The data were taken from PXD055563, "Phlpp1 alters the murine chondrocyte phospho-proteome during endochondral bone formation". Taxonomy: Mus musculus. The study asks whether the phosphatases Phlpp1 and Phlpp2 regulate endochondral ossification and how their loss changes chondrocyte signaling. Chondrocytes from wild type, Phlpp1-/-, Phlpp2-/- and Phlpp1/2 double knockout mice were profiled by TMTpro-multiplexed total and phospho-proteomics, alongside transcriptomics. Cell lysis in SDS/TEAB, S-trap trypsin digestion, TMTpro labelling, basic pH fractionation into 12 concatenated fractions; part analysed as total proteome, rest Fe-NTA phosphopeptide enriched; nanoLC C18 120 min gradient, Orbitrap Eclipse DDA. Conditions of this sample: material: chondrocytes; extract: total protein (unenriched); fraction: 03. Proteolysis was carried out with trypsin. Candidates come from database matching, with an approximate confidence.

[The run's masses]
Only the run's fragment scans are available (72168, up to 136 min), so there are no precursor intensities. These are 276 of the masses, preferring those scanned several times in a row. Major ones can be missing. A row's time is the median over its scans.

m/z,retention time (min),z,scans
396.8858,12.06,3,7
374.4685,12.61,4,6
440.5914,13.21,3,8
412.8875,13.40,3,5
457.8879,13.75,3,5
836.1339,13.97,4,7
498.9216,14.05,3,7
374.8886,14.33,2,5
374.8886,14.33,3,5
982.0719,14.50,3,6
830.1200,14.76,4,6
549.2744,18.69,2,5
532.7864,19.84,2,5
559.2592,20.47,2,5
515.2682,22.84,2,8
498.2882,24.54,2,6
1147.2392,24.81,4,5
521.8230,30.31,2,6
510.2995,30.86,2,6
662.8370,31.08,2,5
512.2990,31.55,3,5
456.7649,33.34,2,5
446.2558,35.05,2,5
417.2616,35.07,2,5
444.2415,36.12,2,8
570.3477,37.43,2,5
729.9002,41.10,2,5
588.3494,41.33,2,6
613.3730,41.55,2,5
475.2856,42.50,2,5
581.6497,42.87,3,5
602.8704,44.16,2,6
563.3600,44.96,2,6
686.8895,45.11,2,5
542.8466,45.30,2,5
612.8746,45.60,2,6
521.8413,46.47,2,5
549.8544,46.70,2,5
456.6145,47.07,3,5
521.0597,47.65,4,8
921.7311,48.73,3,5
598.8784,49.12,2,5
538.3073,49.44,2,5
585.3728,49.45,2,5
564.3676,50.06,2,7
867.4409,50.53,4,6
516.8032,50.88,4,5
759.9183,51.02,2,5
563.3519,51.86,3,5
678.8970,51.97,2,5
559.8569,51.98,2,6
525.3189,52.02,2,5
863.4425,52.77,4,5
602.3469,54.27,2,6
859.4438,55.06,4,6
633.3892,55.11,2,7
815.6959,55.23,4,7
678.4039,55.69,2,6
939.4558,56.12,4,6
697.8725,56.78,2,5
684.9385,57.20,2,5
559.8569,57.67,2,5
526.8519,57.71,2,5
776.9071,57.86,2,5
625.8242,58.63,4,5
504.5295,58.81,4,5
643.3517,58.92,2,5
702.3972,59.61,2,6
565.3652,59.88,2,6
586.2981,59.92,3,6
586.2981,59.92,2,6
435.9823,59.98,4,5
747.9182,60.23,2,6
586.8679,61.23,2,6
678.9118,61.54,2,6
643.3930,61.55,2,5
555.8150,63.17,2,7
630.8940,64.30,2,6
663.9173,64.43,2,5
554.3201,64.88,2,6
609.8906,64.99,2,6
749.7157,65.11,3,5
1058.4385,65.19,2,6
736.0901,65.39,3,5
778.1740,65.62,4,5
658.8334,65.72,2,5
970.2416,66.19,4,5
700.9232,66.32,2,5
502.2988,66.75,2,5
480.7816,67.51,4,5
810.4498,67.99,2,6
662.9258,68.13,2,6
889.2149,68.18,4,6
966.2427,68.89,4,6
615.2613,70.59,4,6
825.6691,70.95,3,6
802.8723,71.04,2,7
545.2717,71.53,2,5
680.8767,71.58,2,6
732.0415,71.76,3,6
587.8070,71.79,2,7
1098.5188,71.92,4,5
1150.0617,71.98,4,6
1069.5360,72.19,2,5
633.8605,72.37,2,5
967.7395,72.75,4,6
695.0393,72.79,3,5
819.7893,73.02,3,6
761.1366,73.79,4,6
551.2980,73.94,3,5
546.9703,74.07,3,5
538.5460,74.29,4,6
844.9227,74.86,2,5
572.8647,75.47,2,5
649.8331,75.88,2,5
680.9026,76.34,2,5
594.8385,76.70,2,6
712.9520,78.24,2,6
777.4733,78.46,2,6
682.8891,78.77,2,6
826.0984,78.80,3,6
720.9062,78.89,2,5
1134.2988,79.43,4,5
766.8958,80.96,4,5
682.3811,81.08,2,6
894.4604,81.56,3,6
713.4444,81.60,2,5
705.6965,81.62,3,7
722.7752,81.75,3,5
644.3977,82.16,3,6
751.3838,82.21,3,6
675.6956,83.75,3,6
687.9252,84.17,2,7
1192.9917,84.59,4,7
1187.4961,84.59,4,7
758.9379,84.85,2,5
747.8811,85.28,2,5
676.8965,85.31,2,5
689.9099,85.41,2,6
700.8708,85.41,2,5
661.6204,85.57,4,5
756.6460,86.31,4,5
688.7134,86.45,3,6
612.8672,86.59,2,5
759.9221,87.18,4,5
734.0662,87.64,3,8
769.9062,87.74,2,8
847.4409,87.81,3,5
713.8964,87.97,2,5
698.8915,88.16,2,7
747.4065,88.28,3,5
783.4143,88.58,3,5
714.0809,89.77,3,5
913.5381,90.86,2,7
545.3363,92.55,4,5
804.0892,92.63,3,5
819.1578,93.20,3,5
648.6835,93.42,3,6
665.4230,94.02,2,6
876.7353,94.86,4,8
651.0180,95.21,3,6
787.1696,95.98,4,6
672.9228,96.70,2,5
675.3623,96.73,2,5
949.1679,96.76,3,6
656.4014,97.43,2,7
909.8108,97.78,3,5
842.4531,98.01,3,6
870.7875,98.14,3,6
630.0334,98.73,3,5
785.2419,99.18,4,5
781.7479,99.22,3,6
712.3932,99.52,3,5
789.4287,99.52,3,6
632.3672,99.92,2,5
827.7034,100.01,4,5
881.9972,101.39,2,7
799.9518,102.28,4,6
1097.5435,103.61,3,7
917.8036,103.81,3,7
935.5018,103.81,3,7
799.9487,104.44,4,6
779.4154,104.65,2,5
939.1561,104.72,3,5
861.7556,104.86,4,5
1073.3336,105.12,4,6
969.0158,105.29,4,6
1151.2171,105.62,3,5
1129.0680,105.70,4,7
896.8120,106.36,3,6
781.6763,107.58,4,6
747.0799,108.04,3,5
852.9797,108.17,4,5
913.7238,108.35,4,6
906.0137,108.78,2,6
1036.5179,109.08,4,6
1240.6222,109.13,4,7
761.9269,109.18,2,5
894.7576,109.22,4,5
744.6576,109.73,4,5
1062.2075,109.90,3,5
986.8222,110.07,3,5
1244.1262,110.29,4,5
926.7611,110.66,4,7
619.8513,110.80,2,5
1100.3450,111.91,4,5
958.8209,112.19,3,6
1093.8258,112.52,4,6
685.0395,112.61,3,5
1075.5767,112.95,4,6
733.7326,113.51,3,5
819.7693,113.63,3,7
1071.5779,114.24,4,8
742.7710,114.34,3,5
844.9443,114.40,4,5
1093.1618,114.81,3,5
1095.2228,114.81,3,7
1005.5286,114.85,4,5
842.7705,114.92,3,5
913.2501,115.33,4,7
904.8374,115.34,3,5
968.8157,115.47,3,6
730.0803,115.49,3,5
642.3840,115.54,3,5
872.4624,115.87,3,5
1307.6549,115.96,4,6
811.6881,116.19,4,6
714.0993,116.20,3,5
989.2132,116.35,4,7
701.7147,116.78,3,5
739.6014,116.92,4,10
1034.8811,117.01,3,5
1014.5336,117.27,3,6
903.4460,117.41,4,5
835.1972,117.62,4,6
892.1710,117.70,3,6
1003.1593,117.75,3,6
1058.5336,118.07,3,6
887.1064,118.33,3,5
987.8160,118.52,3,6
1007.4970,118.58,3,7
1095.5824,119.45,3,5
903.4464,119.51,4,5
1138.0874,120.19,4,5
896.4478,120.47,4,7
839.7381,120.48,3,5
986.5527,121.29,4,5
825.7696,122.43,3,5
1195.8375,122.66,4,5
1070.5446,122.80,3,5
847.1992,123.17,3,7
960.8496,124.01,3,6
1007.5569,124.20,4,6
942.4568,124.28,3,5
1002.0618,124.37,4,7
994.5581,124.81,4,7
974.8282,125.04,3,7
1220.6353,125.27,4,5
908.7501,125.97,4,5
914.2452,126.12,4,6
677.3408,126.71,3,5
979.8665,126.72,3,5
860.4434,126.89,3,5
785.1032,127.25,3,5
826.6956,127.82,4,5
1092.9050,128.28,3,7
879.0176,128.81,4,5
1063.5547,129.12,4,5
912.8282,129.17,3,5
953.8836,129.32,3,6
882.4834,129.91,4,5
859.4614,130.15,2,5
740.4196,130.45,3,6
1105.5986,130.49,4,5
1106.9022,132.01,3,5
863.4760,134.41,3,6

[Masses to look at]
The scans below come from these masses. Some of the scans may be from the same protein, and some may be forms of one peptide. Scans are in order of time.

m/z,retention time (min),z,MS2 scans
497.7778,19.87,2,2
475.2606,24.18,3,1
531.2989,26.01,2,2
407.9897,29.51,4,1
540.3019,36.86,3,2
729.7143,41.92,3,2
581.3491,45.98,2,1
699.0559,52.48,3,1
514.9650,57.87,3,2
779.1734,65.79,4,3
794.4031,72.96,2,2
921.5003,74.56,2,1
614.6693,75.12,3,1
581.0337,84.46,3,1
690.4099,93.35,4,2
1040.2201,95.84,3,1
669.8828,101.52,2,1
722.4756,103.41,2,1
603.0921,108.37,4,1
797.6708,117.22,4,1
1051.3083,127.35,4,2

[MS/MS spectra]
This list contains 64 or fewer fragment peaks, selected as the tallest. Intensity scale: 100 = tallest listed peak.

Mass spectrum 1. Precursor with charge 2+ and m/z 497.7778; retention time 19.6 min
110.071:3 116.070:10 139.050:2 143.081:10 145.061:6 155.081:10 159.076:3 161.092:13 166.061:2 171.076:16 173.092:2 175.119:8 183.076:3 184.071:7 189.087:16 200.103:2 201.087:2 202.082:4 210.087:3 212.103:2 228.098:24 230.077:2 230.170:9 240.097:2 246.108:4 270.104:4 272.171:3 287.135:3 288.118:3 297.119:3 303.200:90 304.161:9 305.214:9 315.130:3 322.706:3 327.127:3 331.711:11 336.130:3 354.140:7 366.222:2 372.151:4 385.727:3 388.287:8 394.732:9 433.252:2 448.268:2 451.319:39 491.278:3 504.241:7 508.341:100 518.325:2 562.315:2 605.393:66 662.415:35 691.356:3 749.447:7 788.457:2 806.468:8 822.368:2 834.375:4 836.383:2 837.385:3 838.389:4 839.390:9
First choice: STGSGPGK(+304.21)
Probability correct: 99%
Source protein: Ubiquitin-associated protein 2 (Ubap2, Q91VX2)
Fragment ions: y2 (508.341), y3 (605.393), y1 (451.319), y4 (662.415), b3-H2O (228.098), b2 (189.087), b2-H2O (171.076), a2 (161.092), y4++ (331.711), internal GP (155.081), whole tag (305.214), y6-H2O++ (394.732), y6 (806.468), internal GSG-H2O (184.071), y5 (749.447), internal GS (145.061), b3 (246.108), b5-H2O (372.151), internal GSG (202.082), b4-H2O (315.130), internal TG (159.076), internal GPG (212.103), y5-H2O++ (366.222), y6-H2O (788.457)

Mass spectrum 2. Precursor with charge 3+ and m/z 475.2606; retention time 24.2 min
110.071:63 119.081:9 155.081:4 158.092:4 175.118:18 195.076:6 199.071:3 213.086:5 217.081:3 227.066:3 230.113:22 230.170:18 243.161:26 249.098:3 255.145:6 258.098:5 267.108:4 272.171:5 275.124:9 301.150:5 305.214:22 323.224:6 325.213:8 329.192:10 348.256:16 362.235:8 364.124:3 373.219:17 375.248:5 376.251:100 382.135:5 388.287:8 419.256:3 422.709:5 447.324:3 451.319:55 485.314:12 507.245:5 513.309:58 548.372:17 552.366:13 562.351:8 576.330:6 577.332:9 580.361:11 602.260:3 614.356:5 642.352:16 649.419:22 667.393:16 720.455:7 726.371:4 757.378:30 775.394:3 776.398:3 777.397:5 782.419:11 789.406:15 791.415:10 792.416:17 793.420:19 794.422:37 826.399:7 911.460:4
First choice: (+304.21)-AHEDSEK(+304.21)
Probability correct: 99%
Source protein: Rab GTPase-binding effector protein 2 (Rabep2, Q91WG2)
Fragment ions: b1 (376.251), Imm-H (110.071), b2 (513.309), y1 (451.319), b4 (757.378), whole tag (305.214), b3 (642.352), y3 (667.393), a1 (348.256), a2 (485.314), y4 (782.419), y2 (580.361), y2-H2O (562.351), b5-H2O (826.399), a3 (614.356), internal HED (382.135), b5++ (422.709), internal HE (267.108), y5 (911.460), internal SE-H2O (199.071), internal HE-H2O (249.098), internal HED-H2O (364.124), internal SE (217.081)

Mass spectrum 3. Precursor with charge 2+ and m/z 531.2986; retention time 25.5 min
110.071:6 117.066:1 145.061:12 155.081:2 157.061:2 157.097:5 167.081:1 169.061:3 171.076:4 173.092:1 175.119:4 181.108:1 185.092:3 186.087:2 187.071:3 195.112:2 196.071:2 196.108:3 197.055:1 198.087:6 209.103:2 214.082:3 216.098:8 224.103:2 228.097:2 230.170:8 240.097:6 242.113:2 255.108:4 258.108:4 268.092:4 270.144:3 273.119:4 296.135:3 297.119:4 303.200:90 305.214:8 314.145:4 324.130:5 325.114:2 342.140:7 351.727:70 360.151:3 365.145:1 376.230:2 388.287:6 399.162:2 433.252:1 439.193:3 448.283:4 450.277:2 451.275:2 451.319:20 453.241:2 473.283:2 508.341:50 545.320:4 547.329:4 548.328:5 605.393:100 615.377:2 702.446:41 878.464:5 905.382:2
First choice: SGAGSPPGK(+304.21)
Probability correct: 99%
Source protein: Serine/arginine repetitive matrix protein 2 (Srrm2, Q8BTI8)
Fragment ions: y3 (605.393), y4++ (351.727), y2 (508.341), y4 (702.446), y1 (451.319), b2 (145.061), b3 (216.098), whole tag (305.214), b5-H2O (342.140), b3-H2O (198.087), internal SP-CO (157.097), b4 (273.119), b4-H2O (255.108), internal SP (185.092), b6-H2O (439.193), b5 (360.151), internal GSP-H2O (224.103), internal PG (155.081), internal PP (195.112), internal GAG (186.087), internal GSP (242.113), a2 (117.066), internal SP-H2O (167.081)

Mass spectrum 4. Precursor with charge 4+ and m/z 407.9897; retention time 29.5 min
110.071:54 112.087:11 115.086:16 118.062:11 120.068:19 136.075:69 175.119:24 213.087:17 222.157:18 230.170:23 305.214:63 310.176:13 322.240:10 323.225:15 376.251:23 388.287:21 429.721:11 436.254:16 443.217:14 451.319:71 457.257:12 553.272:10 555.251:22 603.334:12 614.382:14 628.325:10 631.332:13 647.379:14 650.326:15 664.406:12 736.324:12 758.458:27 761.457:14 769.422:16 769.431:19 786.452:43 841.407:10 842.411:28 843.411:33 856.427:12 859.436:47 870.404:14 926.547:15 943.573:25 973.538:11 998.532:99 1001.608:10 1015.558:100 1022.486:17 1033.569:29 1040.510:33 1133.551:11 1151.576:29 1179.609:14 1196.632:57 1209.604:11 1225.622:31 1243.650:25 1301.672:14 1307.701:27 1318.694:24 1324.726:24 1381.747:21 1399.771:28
First choice: (+304.21)-RGERPDYK(+304.21)
Probability correct: 35%
Source protein: Serine/arginine repetitive matrix protein 2 (Srrm2, Q8BTI8), if the peptide is right
Fragment ions: b6 (1015.558), b6-NH3 (998.532), y1 (451.319), Imm-Y (136.075), whole tag (305.214), b4-NH3 (786.452), b3 (647.379), y2 (614.382), Imm-R-NH3 (112.087)

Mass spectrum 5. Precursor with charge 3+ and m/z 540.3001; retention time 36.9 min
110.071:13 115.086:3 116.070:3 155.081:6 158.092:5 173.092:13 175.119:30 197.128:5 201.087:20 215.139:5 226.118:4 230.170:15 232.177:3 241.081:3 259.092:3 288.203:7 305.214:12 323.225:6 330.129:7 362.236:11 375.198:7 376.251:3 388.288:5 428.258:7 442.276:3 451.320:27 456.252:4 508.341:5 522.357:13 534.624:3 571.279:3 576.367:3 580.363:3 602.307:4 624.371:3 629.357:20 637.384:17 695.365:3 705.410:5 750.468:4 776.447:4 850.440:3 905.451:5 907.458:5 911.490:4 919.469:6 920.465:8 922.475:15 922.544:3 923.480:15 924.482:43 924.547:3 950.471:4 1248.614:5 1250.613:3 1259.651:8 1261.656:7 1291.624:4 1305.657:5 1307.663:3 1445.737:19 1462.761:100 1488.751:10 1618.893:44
First choice: unidentified

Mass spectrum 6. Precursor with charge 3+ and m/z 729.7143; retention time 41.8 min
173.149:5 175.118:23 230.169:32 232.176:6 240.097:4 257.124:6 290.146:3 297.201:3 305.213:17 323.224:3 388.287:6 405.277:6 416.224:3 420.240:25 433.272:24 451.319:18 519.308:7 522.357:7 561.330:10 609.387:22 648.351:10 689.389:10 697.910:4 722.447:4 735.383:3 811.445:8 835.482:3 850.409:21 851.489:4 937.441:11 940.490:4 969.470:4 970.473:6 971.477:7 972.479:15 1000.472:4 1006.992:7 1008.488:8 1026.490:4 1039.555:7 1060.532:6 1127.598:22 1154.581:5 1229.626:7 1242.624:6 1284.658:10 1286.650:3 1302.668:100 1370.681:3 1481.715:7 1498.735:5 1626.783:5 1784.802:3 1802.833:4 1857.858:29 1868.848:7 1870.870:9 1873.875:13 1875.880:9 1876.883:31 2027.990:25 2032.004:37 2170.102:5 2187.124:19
First choice: (+304.21)-QQQQQDFEEK(+304.21)DR
Probability correct: 99%
Source protein: Rab GTPase-binding effector protein 2 (Rabep2, Q91WG2)
Fragment ions: b1 (433.272), y1 (175.118), y6 (1127.598), precursor (2187.124), whole tag (305.213), b2 (561.330), b3 (689.389), y9-NH3 (1481.715), a1 (405.277), y7 (1242.624), b6 (1060.532), y9 (1498.735), b10-H2O++ (940.490), y4 (851.489), y3 (722.447), y8 (1370.681), y2 (290.146)
Probable co-eluting peptide: (+304.21)-DVESDSAK(+304.21) [z=2] - y1 (451.319), b2 (519.308), y2 (522.357), y3 (609.387), b3 (648.351), b4 (735.383), y5 (811.445), b5 (850.409), b6 (937.441), y7 (1039.555)

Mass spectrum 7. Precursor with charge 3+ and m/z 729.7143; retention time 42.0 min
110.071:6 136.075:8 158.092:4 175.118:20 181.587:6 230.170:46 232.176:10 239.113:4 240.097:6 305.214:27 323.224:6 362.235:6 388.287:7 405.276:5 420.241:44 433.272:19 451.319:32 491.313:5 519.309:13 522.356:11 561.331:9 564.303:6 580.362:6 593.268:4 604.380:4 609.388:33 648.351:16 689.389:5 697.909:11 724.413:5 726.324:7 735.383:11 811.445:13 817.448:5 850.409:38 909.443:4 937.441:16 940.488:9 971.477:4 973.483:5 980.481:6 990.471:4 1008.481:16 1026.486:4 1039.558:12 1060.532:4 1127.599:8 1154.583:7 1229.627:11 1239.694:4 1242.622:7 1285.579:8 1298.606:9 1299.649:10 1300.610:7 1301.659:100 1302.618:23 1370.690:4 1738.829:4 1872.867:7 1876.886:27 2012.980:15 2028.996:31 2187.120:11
Same precursor as scan 6 and at about the same time. The peaks in common include scan 6's b1, b2, b3, b6, y1, y6, y7 and y8.
First choice: (+304.21)-QQQQQDFEEK(+304.21)DR
Probability correct: 90%
Source protein: Rab GTPase-binding effector protein 2 (Rabep2, Q91WG2)
Fragment ions: whole tag (305.214), y1 (175.118), b1 (433.272), precursor (2187.120), b10-H2O++ (940.488), b2 (561.331), y6 (1127.599), y7 (1242.622), y6++ (564.303), a1 (405.276), b4 (817.448), b3 (689.389), b6 (1060.532), y1-NH3 (158.092), y8 (1370.690)
Probable co-eluting peptide: (+304.21)-DVESDSAK(+304.21) [z=2] - y1 (451.319), b2 (519.309), y2 (522.356), y3 (609.388), b3 (648.351), y4 (724.413), b4 (735.383), y5 (811.445), b5 (850.409), b6 (937.441), b7 (1008.481), y7 (1039.558)

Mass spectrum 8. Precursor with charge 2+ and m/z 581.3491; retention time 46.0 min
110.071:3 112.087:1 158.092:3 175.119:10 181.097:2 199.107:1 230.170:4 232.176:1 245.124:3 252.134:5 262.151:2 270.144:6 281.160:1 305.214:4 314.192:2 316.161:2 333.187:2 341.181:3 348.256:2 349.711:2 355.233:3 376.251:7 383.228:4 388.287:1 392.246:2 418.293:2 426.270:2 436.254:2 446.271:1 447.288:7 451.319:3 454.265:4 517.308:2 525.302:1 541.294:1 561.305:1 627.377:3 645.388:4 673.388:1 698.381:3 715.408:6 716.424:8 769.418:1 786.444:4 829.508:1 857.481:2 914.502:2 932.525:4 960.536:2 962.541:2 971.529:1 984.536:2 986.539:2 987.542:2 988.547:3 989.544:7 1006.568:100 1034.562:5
First choice: (+304.21)-AAPTALASR
Probability correct: 99%
Source protein: Ubiquitin-associated protein 2 (Ubap2, Q91VX2)
Fragment ions: y1 (175.119), b5 (716.424), b2 (447.288), b1 (376.251), internal APT (270.144), y7 (715.408), internal APT-H2O (252.134), b4 (645.388), y8 (786.444), whole tag (305.214), internal PTALA (454.265), internal PTAL (383.228), y1-NH3 (158.092), b4-H2O (627.377), internal APTA (341.181), y7-NH3 (698.381), y2-NH3 (245.124), a1 (348.256), y3 (333.187), y3-NH3 (316.161), y2 (262.151), y5 (517.308), b6 (829.508), internal PTALAS (541.294), y4 (446.271), Imm-R-NH3 (112.087), y8-NH3 (769.418)

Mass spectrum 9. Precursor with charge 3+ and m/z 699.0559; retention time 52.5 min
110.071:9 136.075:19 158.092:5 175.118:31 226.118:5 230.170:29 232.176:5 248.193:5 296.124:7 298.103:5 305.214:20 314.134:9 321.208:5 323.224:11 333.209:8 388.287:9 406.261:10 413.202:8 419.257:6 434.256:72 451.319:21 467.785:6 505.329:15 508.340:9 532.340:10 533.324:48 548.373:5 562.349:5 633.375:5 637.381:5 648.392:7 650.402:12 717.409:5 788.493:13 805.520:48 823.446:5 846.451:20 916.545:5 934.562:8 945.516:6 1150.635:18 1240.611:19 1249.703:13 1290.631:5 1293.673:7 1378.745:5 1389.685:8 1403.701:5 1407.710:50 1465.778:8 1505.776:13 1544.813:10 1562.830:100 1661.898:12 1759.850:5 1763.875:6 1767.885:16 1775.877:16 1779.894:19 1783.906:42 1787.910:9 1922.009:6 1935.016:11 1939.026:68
First choice: (+304.21)-EVPSEVSEEPTK(+304.21)R
Probability correct: 99%
Source protein: Unconventional prefoldin RPB5 interactor (Uri1, Q3TLD5)
Fragment ions: y11 (1562.830), b1 (434.256), y4 (805.520), b2 (533.324), y1 (175.118), b5 (846.451), whole tag (305.214), y7 (1150.635), a2 (505.329), y8 (1249.703), y4-NH3 (788.493), y12 (1661.898), y11-H2O (1544.813), a1 (406.261), internal PSE (314.134), internal VPSE (413.202), y5 (934.562), y10 (1465.778), internal PSE-H2O (296.124), y5++ (467.785), b6 (945.516), b9 (1290.631), y1-NH3 (158.092), b4 (717.409), y9 (1378.745), y5-H2O (916.545)

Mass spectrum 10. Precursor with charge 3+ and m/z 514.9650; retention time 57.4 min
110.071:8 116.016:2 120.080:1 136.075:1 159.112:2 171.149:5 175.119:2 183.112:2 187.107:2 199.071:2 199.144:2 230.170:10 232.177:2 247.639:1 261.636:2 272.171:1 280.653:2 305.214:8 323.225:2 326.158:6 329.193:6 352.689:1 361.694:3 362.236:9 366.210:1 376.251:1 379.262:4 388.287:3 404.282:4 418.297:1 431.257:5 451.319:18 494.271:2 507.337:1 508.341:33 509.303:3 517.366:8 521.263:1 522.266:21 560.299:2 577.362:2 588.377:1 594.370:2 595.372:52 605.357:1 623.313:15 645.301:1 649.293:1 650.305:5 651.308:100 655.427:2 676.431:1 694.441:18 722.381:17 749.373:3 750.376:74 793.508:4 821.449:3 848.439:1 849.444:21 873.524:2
First choice: (+304.21)-GC(+57.02)EVVVSGK(+304.21)
Probability correct: 99%
Source protein: Small ribosomal subunit protein uS3 (Rps3, P62908)
Fragment ions: b3 (651.308), b4 (750.376), y3 (595.372), y2 (508.341), b2 (522.266), b5 (849.444), y1 (451.319), y4 (694.441), a4 (722.381), a3 (623.313), b1 (362.236), whole tag (305.214), internal VV-CO (171.149), y5 (793.508), a5 (821.449), a2 (494.271), y3-H2O (577.362), internal VS (187.107), internal VS-CO (159.112), internal VV (199.144), y4-H2O (676.431)

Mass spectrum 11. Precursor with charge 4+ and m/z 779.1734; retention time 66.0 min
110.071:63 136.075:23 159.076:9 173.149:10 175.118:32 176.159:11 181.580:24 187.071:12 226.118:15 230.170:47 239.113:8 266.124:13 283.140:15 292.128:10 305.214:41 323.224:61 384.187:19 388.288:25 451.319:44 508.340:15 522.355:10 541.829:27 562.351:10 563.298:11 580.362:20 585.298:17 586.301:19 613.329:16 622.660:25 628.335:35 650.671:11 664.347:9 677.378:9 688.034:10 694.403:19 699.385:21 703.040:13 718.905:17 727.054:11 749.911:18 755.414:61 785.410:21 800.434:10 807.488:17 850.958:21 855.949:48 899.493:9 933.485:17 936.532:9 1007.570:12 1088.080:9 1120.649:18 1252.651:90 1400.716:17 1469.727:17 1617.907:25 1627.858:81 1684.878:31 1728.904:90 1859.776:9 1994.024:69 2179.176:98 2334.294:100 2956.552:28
First choice: (+304.21)-EETPGQRPVVTETHQLAELNEK(+304.21)
Probability correct: 99%
Source protein: Serine/arginine repetitive matrix protein 2 (Srrm2, Q8BTI8)
Fragment ions: b13 (1728.904), b12 (1627.858), b15 (1994.024), Imm-H (110.071), b13-H2O++ (855.949), y1 (451.319), whole tag (305.214), b14+++ (622.660), b10++ (699.385), y2 (580.362), internal TPGQ (384.187), y3 (694.403), b11++ (749.911), y7 (1120.649), y4 (807.488), b14++ (933.485), internal PGQ (283.140), b16+++ (703.040), y6 (1007.570), b2 (563.298), y2-H2O (562.351), b3 (664.347), y3-NH3 (677.378), y13-H2O++ (899.493), y5 (936.532)

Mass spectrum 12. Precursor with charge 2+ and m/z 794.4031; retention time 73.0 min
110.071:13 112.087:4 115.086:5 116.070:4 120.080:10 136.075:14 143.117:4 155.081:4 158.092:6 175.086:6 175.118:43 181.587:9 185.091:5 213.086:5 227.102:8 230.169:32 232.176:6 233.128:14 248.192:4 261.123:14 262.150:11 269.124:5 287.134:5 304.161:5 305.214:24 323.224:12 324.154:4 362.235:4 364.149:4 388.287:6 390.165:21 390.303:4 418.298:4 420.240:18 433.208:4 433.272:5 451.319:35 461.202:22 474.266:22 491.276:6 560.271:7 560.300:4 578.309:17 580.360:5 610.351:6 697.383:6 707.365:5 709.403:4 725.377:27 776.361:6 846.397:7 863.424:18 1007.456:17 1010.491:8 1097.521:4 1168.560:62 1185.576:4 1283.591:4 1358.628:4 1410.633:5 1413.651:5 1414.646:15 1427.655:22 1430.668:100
First choice: (+304.21)-DASFPYEAVER
Probability correct: 99%
Source protein: A-kinase anchor protein 1, mitochondrial (Akap1, O08715)
Fragment ions: y10 (1168.560), y1 (175.118), b4 (725.377), whole tag (305.214), y4 (474.266), internal PYEA (461.202), internal PYE (390.165), y7 (863.424), b1 (420.240), b3 (578.309), Imm-Y (136.075), Imm-F (120.080), y8 (1010.491), internal PYEAV (560.271), y7-NH3 (846.397), b2 (491.276), y1-NH3 (158.092), a4 (697.383), b4-H2O (707.365), y2-NH3 (287.134), y2 (304.161), y9 (1097.521), Imm-R-NH3 (112.087), b8 (1185.576), b3-H2O (560.300), internal YEA (364.149)

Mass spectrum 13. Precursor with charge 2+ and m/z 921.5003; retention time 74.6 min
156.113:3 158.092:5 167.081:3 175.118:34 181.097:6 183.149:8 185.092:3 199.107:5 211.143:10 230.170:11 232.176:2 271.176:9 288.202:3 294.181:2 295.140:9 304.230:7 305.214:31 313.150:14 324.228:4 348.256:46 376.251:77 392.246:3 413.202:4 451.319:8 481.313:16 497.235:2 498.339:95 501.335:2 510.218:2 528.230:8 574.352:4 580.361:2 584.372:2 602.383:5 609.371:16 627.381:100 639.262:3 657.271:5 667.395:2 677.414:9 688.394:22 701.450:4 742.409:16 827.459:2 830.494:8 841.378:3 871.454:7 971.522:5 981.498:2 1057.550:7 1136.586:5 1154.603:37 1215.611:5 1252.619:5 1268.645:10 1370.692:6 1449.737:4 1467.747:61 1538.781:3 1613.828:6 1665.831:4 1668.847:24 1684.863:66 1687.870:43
First choice: (+304.21)-APTNPSVEDEPLLR
Probability correct: 99%
Source protein: Ribonucleoside-diphosphate reductase subunit M2 (Rrm2, P11157)
Fragment ions: y5 (627.381), y4 (498.339), b1 (376.251), a1 (348.256), y10 (1154.603), y1 (175.118), whole tag (305.214), b4 (688.394), y4-NH3 (481.313), y5-H2O (609.371), y6 (742.409), internal PTN (313.150), y11 (1268.645), internal PL (211.143), y2-NH3 (271.176), internal PTN-H2O (295.140), internal PSVED (528.230), internal PL-CO (183.149), y7 (871.454), y9 (1057.550), internal PT-H2O (181.097), internal PSVEDE (657.271), b9 (1215.611), y1-NH3 (158.092), y10-H2O (1136.586), internal PT (199.107), internal PSVE (413.202), b3 (574.352), internal PLL (324.228), y2 (288.202), internal PS-H2O (167.081), internal PS (185.092), internal PTNPS (497.235)

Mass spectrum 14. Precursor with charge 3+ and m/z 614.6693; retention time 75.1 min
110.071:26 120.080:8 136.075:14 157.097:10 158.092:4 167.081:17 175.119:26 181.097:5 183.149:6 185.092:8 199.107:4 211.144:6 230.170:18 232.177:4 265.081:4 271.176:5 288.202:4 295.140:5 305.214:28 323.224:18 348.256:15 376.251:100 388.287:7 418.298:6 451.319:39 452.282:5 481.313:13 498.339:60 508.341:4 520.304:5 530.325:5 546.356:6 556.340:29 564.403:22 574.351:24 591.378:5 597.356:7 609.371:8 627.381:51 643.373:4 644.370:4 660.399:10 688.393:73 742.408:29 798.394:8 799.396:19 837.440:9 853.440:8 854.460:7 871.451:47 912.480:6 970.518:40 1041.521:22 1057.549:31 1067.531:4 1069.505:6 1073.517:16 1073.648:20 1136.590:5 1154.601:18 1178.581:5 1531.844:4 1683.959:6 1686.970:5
Same neutral mass as scan 13, at another charge. Recurring here: scan 13's y1, y2, y4, y5, y6, y7, y9 and y10.
First choice: (+304.21)-APTNPSVEDEPLLR
Probability correct: 99%
Source protein: Ribonucleoside-diphosphate reductase subunit M2 (Rrm2, P11157)
Fragment ions: b1 (376.251), b4 (688.393), y4 (498.339), y5 (627.381), y7 (871.451), y8 (970.518), y9 (1057.549), b3-H2O (556.340), y6 (742.408), whole tag (305.214), y1 (175.119), b3 (574.351), y10 (1154.601), internal PS-H2O (167.081), a1 (348.256), y4-NH3 (481.313), internal PS-CO (157.097), a4 (660.399), internal PS (185.092), y7-H2O (853.440), y5-H2O (609.371), b6-H2O (854.460), internal PL (211.144), internal PL-CO (183.149), a3 (546.356), y2-NH3 (271.176), y10-H2O (1136.590), internal PT-H2O (181.097), y2 (288.202), internal PT (199.107), y1-NH3 (158.092)

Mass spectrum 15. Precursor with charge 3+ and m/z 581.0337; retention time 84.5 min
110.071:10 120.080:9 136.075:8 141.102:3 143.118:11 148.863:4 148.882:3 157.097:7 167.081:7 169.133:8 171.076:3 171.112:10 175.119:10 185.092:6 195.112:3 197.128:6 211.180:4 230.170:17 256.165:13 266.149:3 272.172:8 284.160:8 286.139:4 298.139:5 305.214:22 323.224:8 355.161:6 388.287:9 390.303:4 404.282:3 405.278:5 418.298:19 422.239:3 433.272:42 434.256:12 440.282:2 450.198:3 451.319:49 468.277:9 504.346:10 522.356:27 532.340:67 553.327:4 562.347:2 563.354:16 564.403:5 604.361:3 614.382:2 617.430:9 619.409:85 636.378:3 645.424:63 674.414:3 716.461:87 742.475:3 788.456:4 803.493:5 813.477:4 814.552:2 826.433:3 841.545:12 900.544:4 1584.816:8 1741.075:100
First choice: (+304.21)-QVIPVPSPPAK(+304.21)
Probability correct: 99%
Source protein: CTD small phosphatase-like protein (Ctdspl, P58465)
Fragment ions: precursor (1741.075), y4 (716.461), y3 (619.409), b2 (532.340), b3 (645.424), y1 (451.319), b1 (433.272), y2 (522.356), whole tag (305.214), b5 (841.545), a2 (504.346), a3 (617.430), internal VPS (284.160), internal PV-CO (169.133), internal PS-H2O (167.081), internal PS-CO (157.097), internal PS (185.092), internal PV (197.128), a1 (405.278), y5 (803.493), y6 (900.544), internal PPA (266.149), internal PP (195.112), b4 (742.475)

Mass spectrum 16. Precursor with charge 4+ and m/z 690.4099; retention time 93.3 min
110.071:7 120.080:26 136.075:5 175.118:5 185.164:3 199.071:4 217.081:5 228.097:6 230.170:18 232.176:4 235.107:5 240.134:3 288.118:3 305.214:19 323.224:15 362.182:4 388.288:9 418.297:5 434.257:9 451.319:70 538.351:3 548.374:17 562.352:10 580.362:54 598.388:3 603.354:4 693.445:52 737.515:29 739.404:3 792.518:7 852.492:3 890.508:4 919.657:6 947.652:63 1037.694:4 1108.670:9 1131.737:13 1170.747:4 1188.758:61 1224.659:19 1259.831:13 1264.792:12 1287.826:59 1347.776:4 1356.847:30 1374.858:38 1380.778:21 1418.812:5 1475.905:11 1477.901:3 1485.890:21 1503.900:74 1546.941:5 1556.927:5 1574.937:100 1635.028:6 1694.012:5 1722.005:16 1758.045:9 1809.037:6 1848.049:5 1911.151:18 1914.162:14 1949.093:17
First choice: (+304.21)-K(+304.21)PLPSGVSEAFSGTVIEK(+304.21)
Probability correct: 99%
Source protein: Unconventional prefoldin RPB5 interactor (Uri1, Q3TLD5)
Fragment ions: b10 (1574.937), b9 (1503.900), y1 (451.319), b3 (947.652), b6 (1188.758), b7 (1287.826), y2 (580.362), y3 (693.445), b8 (1374.858), b8-H2O (1356.847), b1 (737.515), Imm-F (120.080), b9-H2O (1485.890), whole tag (305.214), b14-H2O (1949.093), b11 (1722.005), a7 (1259.831), b5 (1131.737), a9 (1475.905), y2-H2O (562.352), y4 (792.518), a3 (919.657), b12 (1809.037), internal SE (217.081), a10 (1546.941), b13-H2O (1848.049), internal FS (235.107), b10-H2O (1556.927), a11 (1694.012), b6-H2O (1170.747), internal SE-H2O (199.071), internal SEA (288.118)

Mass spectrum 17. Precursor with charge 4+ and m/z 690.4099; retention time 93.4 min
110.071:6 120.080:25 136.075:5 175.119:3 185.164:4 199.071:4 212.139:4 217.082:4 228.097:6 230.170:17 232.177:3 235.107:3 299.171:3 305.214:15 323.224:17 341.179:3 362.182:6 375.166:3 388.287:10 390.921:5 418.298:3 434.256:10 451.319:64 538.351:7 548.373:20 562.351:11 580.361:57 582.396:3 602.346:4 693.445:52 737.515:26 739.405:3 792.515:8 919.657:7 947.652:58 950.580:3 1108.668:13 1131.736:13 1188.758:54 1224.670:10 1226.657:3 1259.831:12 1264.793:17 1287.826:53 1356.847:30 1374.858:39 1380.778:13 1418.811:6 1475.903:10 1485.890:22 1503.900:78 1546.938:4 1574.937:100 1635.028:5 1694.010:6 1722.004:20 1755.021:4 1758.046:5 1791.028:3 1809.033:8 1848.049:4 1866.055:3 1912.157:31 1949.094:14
Same precursor as scan 16 and at about the same time. Shared peaks include that scan's b9, b10, b11, b12, y1, y2, y3 and y4.
First choice: (+304.21)-K(+304.21)PLPSGVSEAFSGTVIEK(+304.21)
Probability correct: 99%
Source protein: Unconventional prefoldin RPB5 interactor (Uri1, Q3TLD5)
Fragment ions: b10 (1574.937), b9 (1503.900), y1 (451.319), b3 (947.652), y2 (580.361), b6 (1188.758), b7 (1287.826), y3 (693.445), b8 (1374.858), b8-H2O (1356.847), b1 (737.515), Imm-F (120.080), b9-H2O (1485.890), b11 (1722.004), whole tag (305.214), b14-H2O (1949.094), b5 (1131.736), a7 (1259.831), y2-H2O (562.351), a9 (1475.903), y4 (792.515), b12 (1809.033), a3 (919.657), a11 (1694.010), internal SE (217.082), b13-H2O (1848.049), a10 (1546.938), internal SE-H2O (199.071), b13 (1866.055), internal FS (235.107), internal PSGV (341.179), b12-H2O (1791.028), y6 (950.580)

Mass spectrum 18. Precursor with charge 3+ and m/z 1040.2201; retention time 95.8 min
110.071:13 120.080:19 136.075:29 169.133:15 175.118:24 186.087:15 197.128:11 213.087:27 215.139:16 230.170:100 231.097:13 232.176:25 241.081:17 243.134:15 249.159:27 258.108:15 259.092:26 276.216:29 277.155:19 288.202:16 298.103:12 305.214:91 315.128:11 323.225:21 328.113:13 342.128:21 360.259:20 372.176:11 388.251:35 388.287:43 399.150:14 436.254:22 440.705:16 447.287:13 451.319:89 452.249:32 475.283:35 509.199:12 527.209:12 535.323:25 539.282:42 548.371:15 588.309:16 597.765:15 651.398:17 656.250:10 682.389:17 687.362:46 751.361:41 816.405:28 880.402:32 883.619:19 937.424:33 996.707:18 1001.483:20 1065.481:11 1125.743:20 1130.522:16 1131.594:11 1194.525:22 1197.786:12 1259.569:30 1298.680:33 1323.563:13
First choice: (+304.21)-M(+15.99)SPDEGQEELEEVQAELK(+304.21)K(+304.21) as its M+1 isotope
Probability correct: 95%
Source protein: Putative divalent cation/proton antiporter TMEM165 (Tmem165, P52875)
Fragment ions: whole tag (305.214), y1 (451.319), b4-CH4SO (687.362), b2 (539.282), b4 (751.361), b2-CH4SO (475.283), b6 (937.424), b1 (452.249), b5 (880.402), b9-CH4SO (1259.569), b5-CH4SO (816.405), b8 (1194.525), internal PDE (342.128), y4 (1125.743), b7-CH4SO (1001.483), y2 (883.619), y3 (996.707), b8-CH4SO (1130.522), internal PDEG (399.150), b9 (1323.563), internal PDEGQ (527.209), b7 (1065.481), internal EEL (372.176), internal EGQ (315.128), internal PDEGQE (656.250)

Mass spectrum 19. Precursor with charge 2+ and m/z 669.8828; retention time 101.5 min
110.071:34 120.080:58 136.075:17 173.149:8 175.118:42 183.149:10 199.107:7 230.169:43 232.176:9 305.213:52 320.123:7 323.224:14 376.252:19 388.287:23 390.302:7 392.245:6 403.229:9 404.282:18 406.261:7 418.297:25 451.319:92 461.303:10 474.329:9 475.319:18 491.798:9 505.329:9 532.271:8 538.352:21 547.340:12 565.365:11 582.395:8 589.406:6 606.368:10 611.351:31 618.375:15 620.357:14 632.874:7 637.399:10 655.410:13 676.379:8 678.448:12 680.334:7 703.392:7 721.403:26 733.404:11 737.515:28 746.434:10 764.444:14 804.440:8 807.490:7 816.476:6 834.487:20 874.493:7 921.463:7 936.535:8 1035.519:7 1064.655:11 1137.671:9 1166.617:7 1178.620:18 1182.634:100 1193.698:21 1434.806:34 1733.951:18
First choice: (+304.21)-LFIEELDR
Probability correct: 98%
Source protein: Protein-lysine N-methyltransferase EEF2KMT (Eef2kmt, Q3UZW7)
Fragment ions: Imm-F (120.080), whole tag (305.213), y1 (175.118), b1 (418.297), b3 (678.448), b2 (565.365), y3 (403.229), y4 (532.271), b5 (936.535), b4 (807.490), a1 (390.302), y7 (921.463)

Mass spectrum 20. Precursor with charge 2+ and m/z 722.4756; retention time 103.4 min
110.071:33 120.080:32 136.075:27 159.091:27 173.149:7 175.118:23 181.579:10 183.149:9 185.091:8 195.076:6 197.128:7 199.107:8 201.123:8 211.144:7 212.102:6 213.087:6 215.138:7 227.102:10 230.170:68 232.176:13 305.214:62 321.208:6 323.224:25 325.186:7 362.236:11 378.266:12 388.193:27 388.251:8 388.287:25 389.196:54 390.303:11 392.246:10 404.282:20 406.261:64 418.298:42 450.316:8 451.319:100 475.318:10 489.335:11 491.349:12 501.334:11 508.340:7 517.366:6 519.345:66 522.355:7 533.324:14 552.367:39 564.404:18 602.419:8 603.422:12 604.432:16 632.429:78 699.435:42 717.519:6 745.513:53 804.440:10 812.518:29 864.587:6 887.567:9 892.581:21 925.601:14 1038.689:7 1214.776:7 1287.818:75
First choice: (+304.21)-TIILFTK(+304.21)
Probability correct: 99%
Source protein: Importin-11 (Ipo11, Q8K2V6)
Fragment ions: y1 (451.319), b3 (632.429), b2 (519.345), b1 (406.261), whole tag (305.214), b4 (745.513), y3 (699.435), y2 (552.367), Imm-F (120.080), y4 (812.518), b5 (892.581), a3 (604.432), y5 (925.601), a1 (378.266), a2 (491.349), b2-H2O (501.334), y6 (1038.689), a5 (864.587), a4 (717.519)

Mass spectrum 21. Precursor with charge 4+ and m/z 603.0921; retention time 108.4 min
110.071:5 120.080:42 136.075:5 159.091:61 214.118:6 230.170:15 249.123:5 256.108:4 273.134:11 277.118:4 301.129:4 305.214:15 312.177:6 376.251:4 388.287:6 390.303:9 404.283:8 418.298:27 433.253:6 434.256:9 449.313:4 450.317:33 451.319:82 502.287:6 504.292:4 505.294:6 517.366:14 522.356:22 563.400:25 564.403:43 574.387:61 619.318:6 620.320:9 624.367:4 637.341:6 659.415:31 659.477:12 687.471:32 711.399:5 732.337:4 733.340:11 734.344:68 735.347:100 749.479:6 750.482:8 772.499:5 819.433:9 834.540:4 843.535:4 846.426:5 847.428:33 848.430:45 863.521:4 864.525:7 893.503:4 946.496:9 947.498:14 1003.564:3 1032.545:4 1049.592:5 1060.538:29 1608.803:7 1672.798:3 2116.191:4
First choice: (+304.21)-LVGLFEDTNLC(+57.02)AIHAK(+304.21)
Probability correct: 99%
Source protein: Histone H3.3 (H3-3a, P84244) (or a close relative)
Fragment ions: y1 (451.319), b3 (574.387), Imm-F (120.080), b4 (687.471), y3 (659.415), b1 (418.298), y2 (522.356), whole tag (305.214), b2 (517.366), a4 (659.477), a1 (390.303), y6++ (502.287), y4 (772.499), Imm-H (110.071), b5 (834.540), y5 (843.535), y6 (1003.564)

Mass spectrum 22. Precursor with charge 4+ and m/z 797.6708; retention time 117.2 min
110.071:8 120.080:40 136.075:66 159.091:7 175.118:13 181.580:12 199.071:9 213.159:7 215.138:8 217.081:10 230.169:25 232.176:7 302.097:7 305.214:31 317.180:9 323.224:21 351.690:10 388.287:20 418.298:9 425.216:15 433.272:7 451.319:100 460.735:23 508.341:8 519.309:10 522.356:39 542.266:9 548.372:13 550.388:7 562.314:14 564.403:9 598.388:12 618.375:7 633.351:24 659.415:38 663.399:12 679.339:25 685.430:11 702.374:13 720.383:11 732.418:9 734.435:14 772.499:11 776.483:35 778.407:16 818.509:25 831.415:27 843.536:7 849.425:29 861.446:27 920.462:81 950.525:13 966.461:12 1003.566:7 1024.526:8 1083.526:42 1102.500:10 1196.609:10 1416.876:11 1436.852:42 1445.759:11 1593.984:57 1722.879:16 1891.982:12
Compared with scan 21, this peptide measures about 778.31 Da heavier. Recurring here: scan 21's y1, y2, y3, y4, y5 and y6. Shifted by that mass: scan 21's b1 to 1196.609 (b8 here).
First choice: (+304.21)-QEASEAYLVGLFEDTNLC(+57.02)AIHAK(+304.21)
Probability correct: 99%
Source protein: Histone H3.3 (H3-3a, P84244) (or a close relative)
Fragment ions: y1 (451.319), b6 (920.462), Imm-Y (136.075), b7 (1083.526), Imm-F (120.080), y2 (522.356), y3 (659.415), whole tag (305.214), b5 (849.425), b5-H2O (831.415), b3 (633.351), y12 (1722.879), b2 (562.314), b4 (720.383), y4 (772.499), internal SE (217.081), b8 (1196.609), internal SE-H2O (199.071), Imm-H (110.071), y6 (1003.566), y5 (843.536), internal LV (213.159), b1 (433.272)

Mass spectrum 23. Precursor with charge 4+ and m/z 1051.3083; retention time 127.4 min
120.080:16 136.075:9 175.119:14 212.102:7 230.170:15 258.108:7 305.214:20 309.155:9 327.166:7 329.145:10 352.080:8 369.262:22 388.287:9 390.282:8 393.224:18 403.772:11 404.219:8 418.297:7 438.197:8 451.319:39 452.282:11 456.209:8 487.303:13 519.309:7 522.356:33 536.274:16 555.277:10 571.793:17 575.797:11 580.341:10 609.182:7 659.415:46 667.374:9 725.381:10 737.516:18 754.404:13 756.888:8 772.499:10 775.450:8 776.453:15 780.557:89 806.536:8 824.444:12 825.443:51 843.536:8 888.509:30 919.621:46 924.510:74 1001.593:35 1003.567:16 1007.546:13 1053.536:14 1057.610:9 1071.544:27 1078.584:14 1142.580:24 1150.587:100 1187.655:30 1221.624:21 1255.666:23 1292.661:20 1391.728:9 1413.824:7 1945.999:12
Relative to scan 22, the neutral mass is about 1014.55 Da heavier. The peaks in common include that scan's y1, y2, y3, y4, y5 and y6.
First choice: (+304.21)-RFQSAAIGALQEASEAYLVGLFEDTNLC(+57.02)AIHAK(+304.21)
Probability correct: 60%
Source protein: Histone H3.3 (H3-3a, P84244) (or a close relative), if the peptide is right
Fragment ions: y3 (659.415), y1 (451.319), y2 (522.356), whole tag (305.214), Imm-F (120.080), y6 (1003.567), y4 (772.499), Imm-Y (136.075), y5 (843.536)

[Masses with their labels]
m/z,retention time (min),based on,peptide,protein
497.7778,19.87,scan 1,STGSGPGK(+304.21),Ubap2
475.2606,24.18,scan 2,(+304.21)-AHEDSEK(+304.21),Rabep2
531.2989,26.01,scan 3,SGAGSPPGK(+304.21),Srrm2
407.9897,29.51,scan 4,(+304.21)-RGERPDYK(+304.21) (only a guess),"Srrm2, if the peptide is right"
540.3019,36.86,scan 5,no label,-
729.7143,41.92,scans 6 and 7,(+304.21)-QQQQQDFEEK(+304.21)DR,Rabep2
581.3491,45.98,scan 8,(+304.21)-AAPTALASR,Ubap2
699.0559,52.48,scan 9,(+304.21)-EVPSEVSEEPTK(+304.21)R,Uri1
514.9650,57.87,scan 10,(+304.21)-GC(+57.02)EVVVSGK(+304.21),Rps3
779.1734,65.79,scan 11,(+304.21)-EETPGQRPVVTETHQLAELNEK(+304.21),Srrm2
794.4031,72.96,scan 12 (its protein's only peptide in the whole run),(+304.21)-DASFPYEAVER,Akap1 (rests on one peptide)
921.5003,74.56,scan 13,(+304.21)-APTNPSVEDEPLLR,Rrm2
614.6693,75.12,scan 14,(+304.21)-APTNPSVEDEPLLR,Rrm2
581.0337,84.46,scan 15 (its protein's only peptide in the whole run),(+304.21)-QVIPVPSPPAK(+304.21),Ctdspl (rests on one peptide)
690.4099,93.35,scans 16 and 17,(+304.21)-K(+304.21)PLPSGVSEAFSGTVIEK(+304.21),Uri1
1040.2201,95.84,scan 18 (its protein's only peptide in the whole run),(+304.21)-M(+15.99)SPDEGQEELEEVQAELK(+304.21)K(+304.21) as its M+1 isotope,Tmem165 (rests on one peptide)
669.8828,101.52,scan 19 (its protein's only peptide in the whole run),(+304.21)-LFIEELDR,Eef2kmt (rests on one peptide)
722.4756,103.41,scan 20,(+304.21)-TIILFTK(+304.21),Ipo11
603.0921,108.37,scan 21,(+304.21)-LVGLFEDTNLC(+57.02)AIHAK(+304.21),H3-3a (or a close relative)
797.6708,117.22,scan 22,(+304.21)-QEASEAYLVGLFEDTNLC(+57.02)AIHAK(+304.21),H3-3a (or a close relative)
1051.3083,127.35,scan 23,(+304.21)-RFQSAAIGALQEASEAYLVGLFEDTNLC(+57.02)AIHAK(+304.21) (uncertain),"H3-3a (or a close relative), if the peptide is right"

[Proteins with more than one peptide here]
- Scans 1 and 8: 2 peptides of Ubiquitin-associated protein 2 (Ubap2, Q91VX2). These scans cover residues 859-867 and 1008-1015 of its 1132 residues.
- Scans 2, 6 and 7: 2 peptides of Rab GTPase-binding effector protein 2 (Rabep2, Q91WG2). These scans cover residues 96-107 and 132-138 of its 554 residues.
- Scans 3 and 11: 2 peptides of Serine/arginine repetitive matrix protein 2 (Srrm2, Q8BTI8). These scans cover residues 109-130 and 1175-1183 of its 2703 residues. Scan 4 may belong here too.
- Scans 9, 16 and 17: 2 peptides of Unconventional prefoldin RPB5 interactor (Uri1, Q3TLD5). These scans cover residues 463-480 and 506-518 of its 531 residues.
- Scans 21 and 22: 2 peptides of Histone H3.3 (H3-3a, P84244). These scans cover residues 94-116 of its 136 residues. Each could also come from a close relative. Scan 23 may belong here too.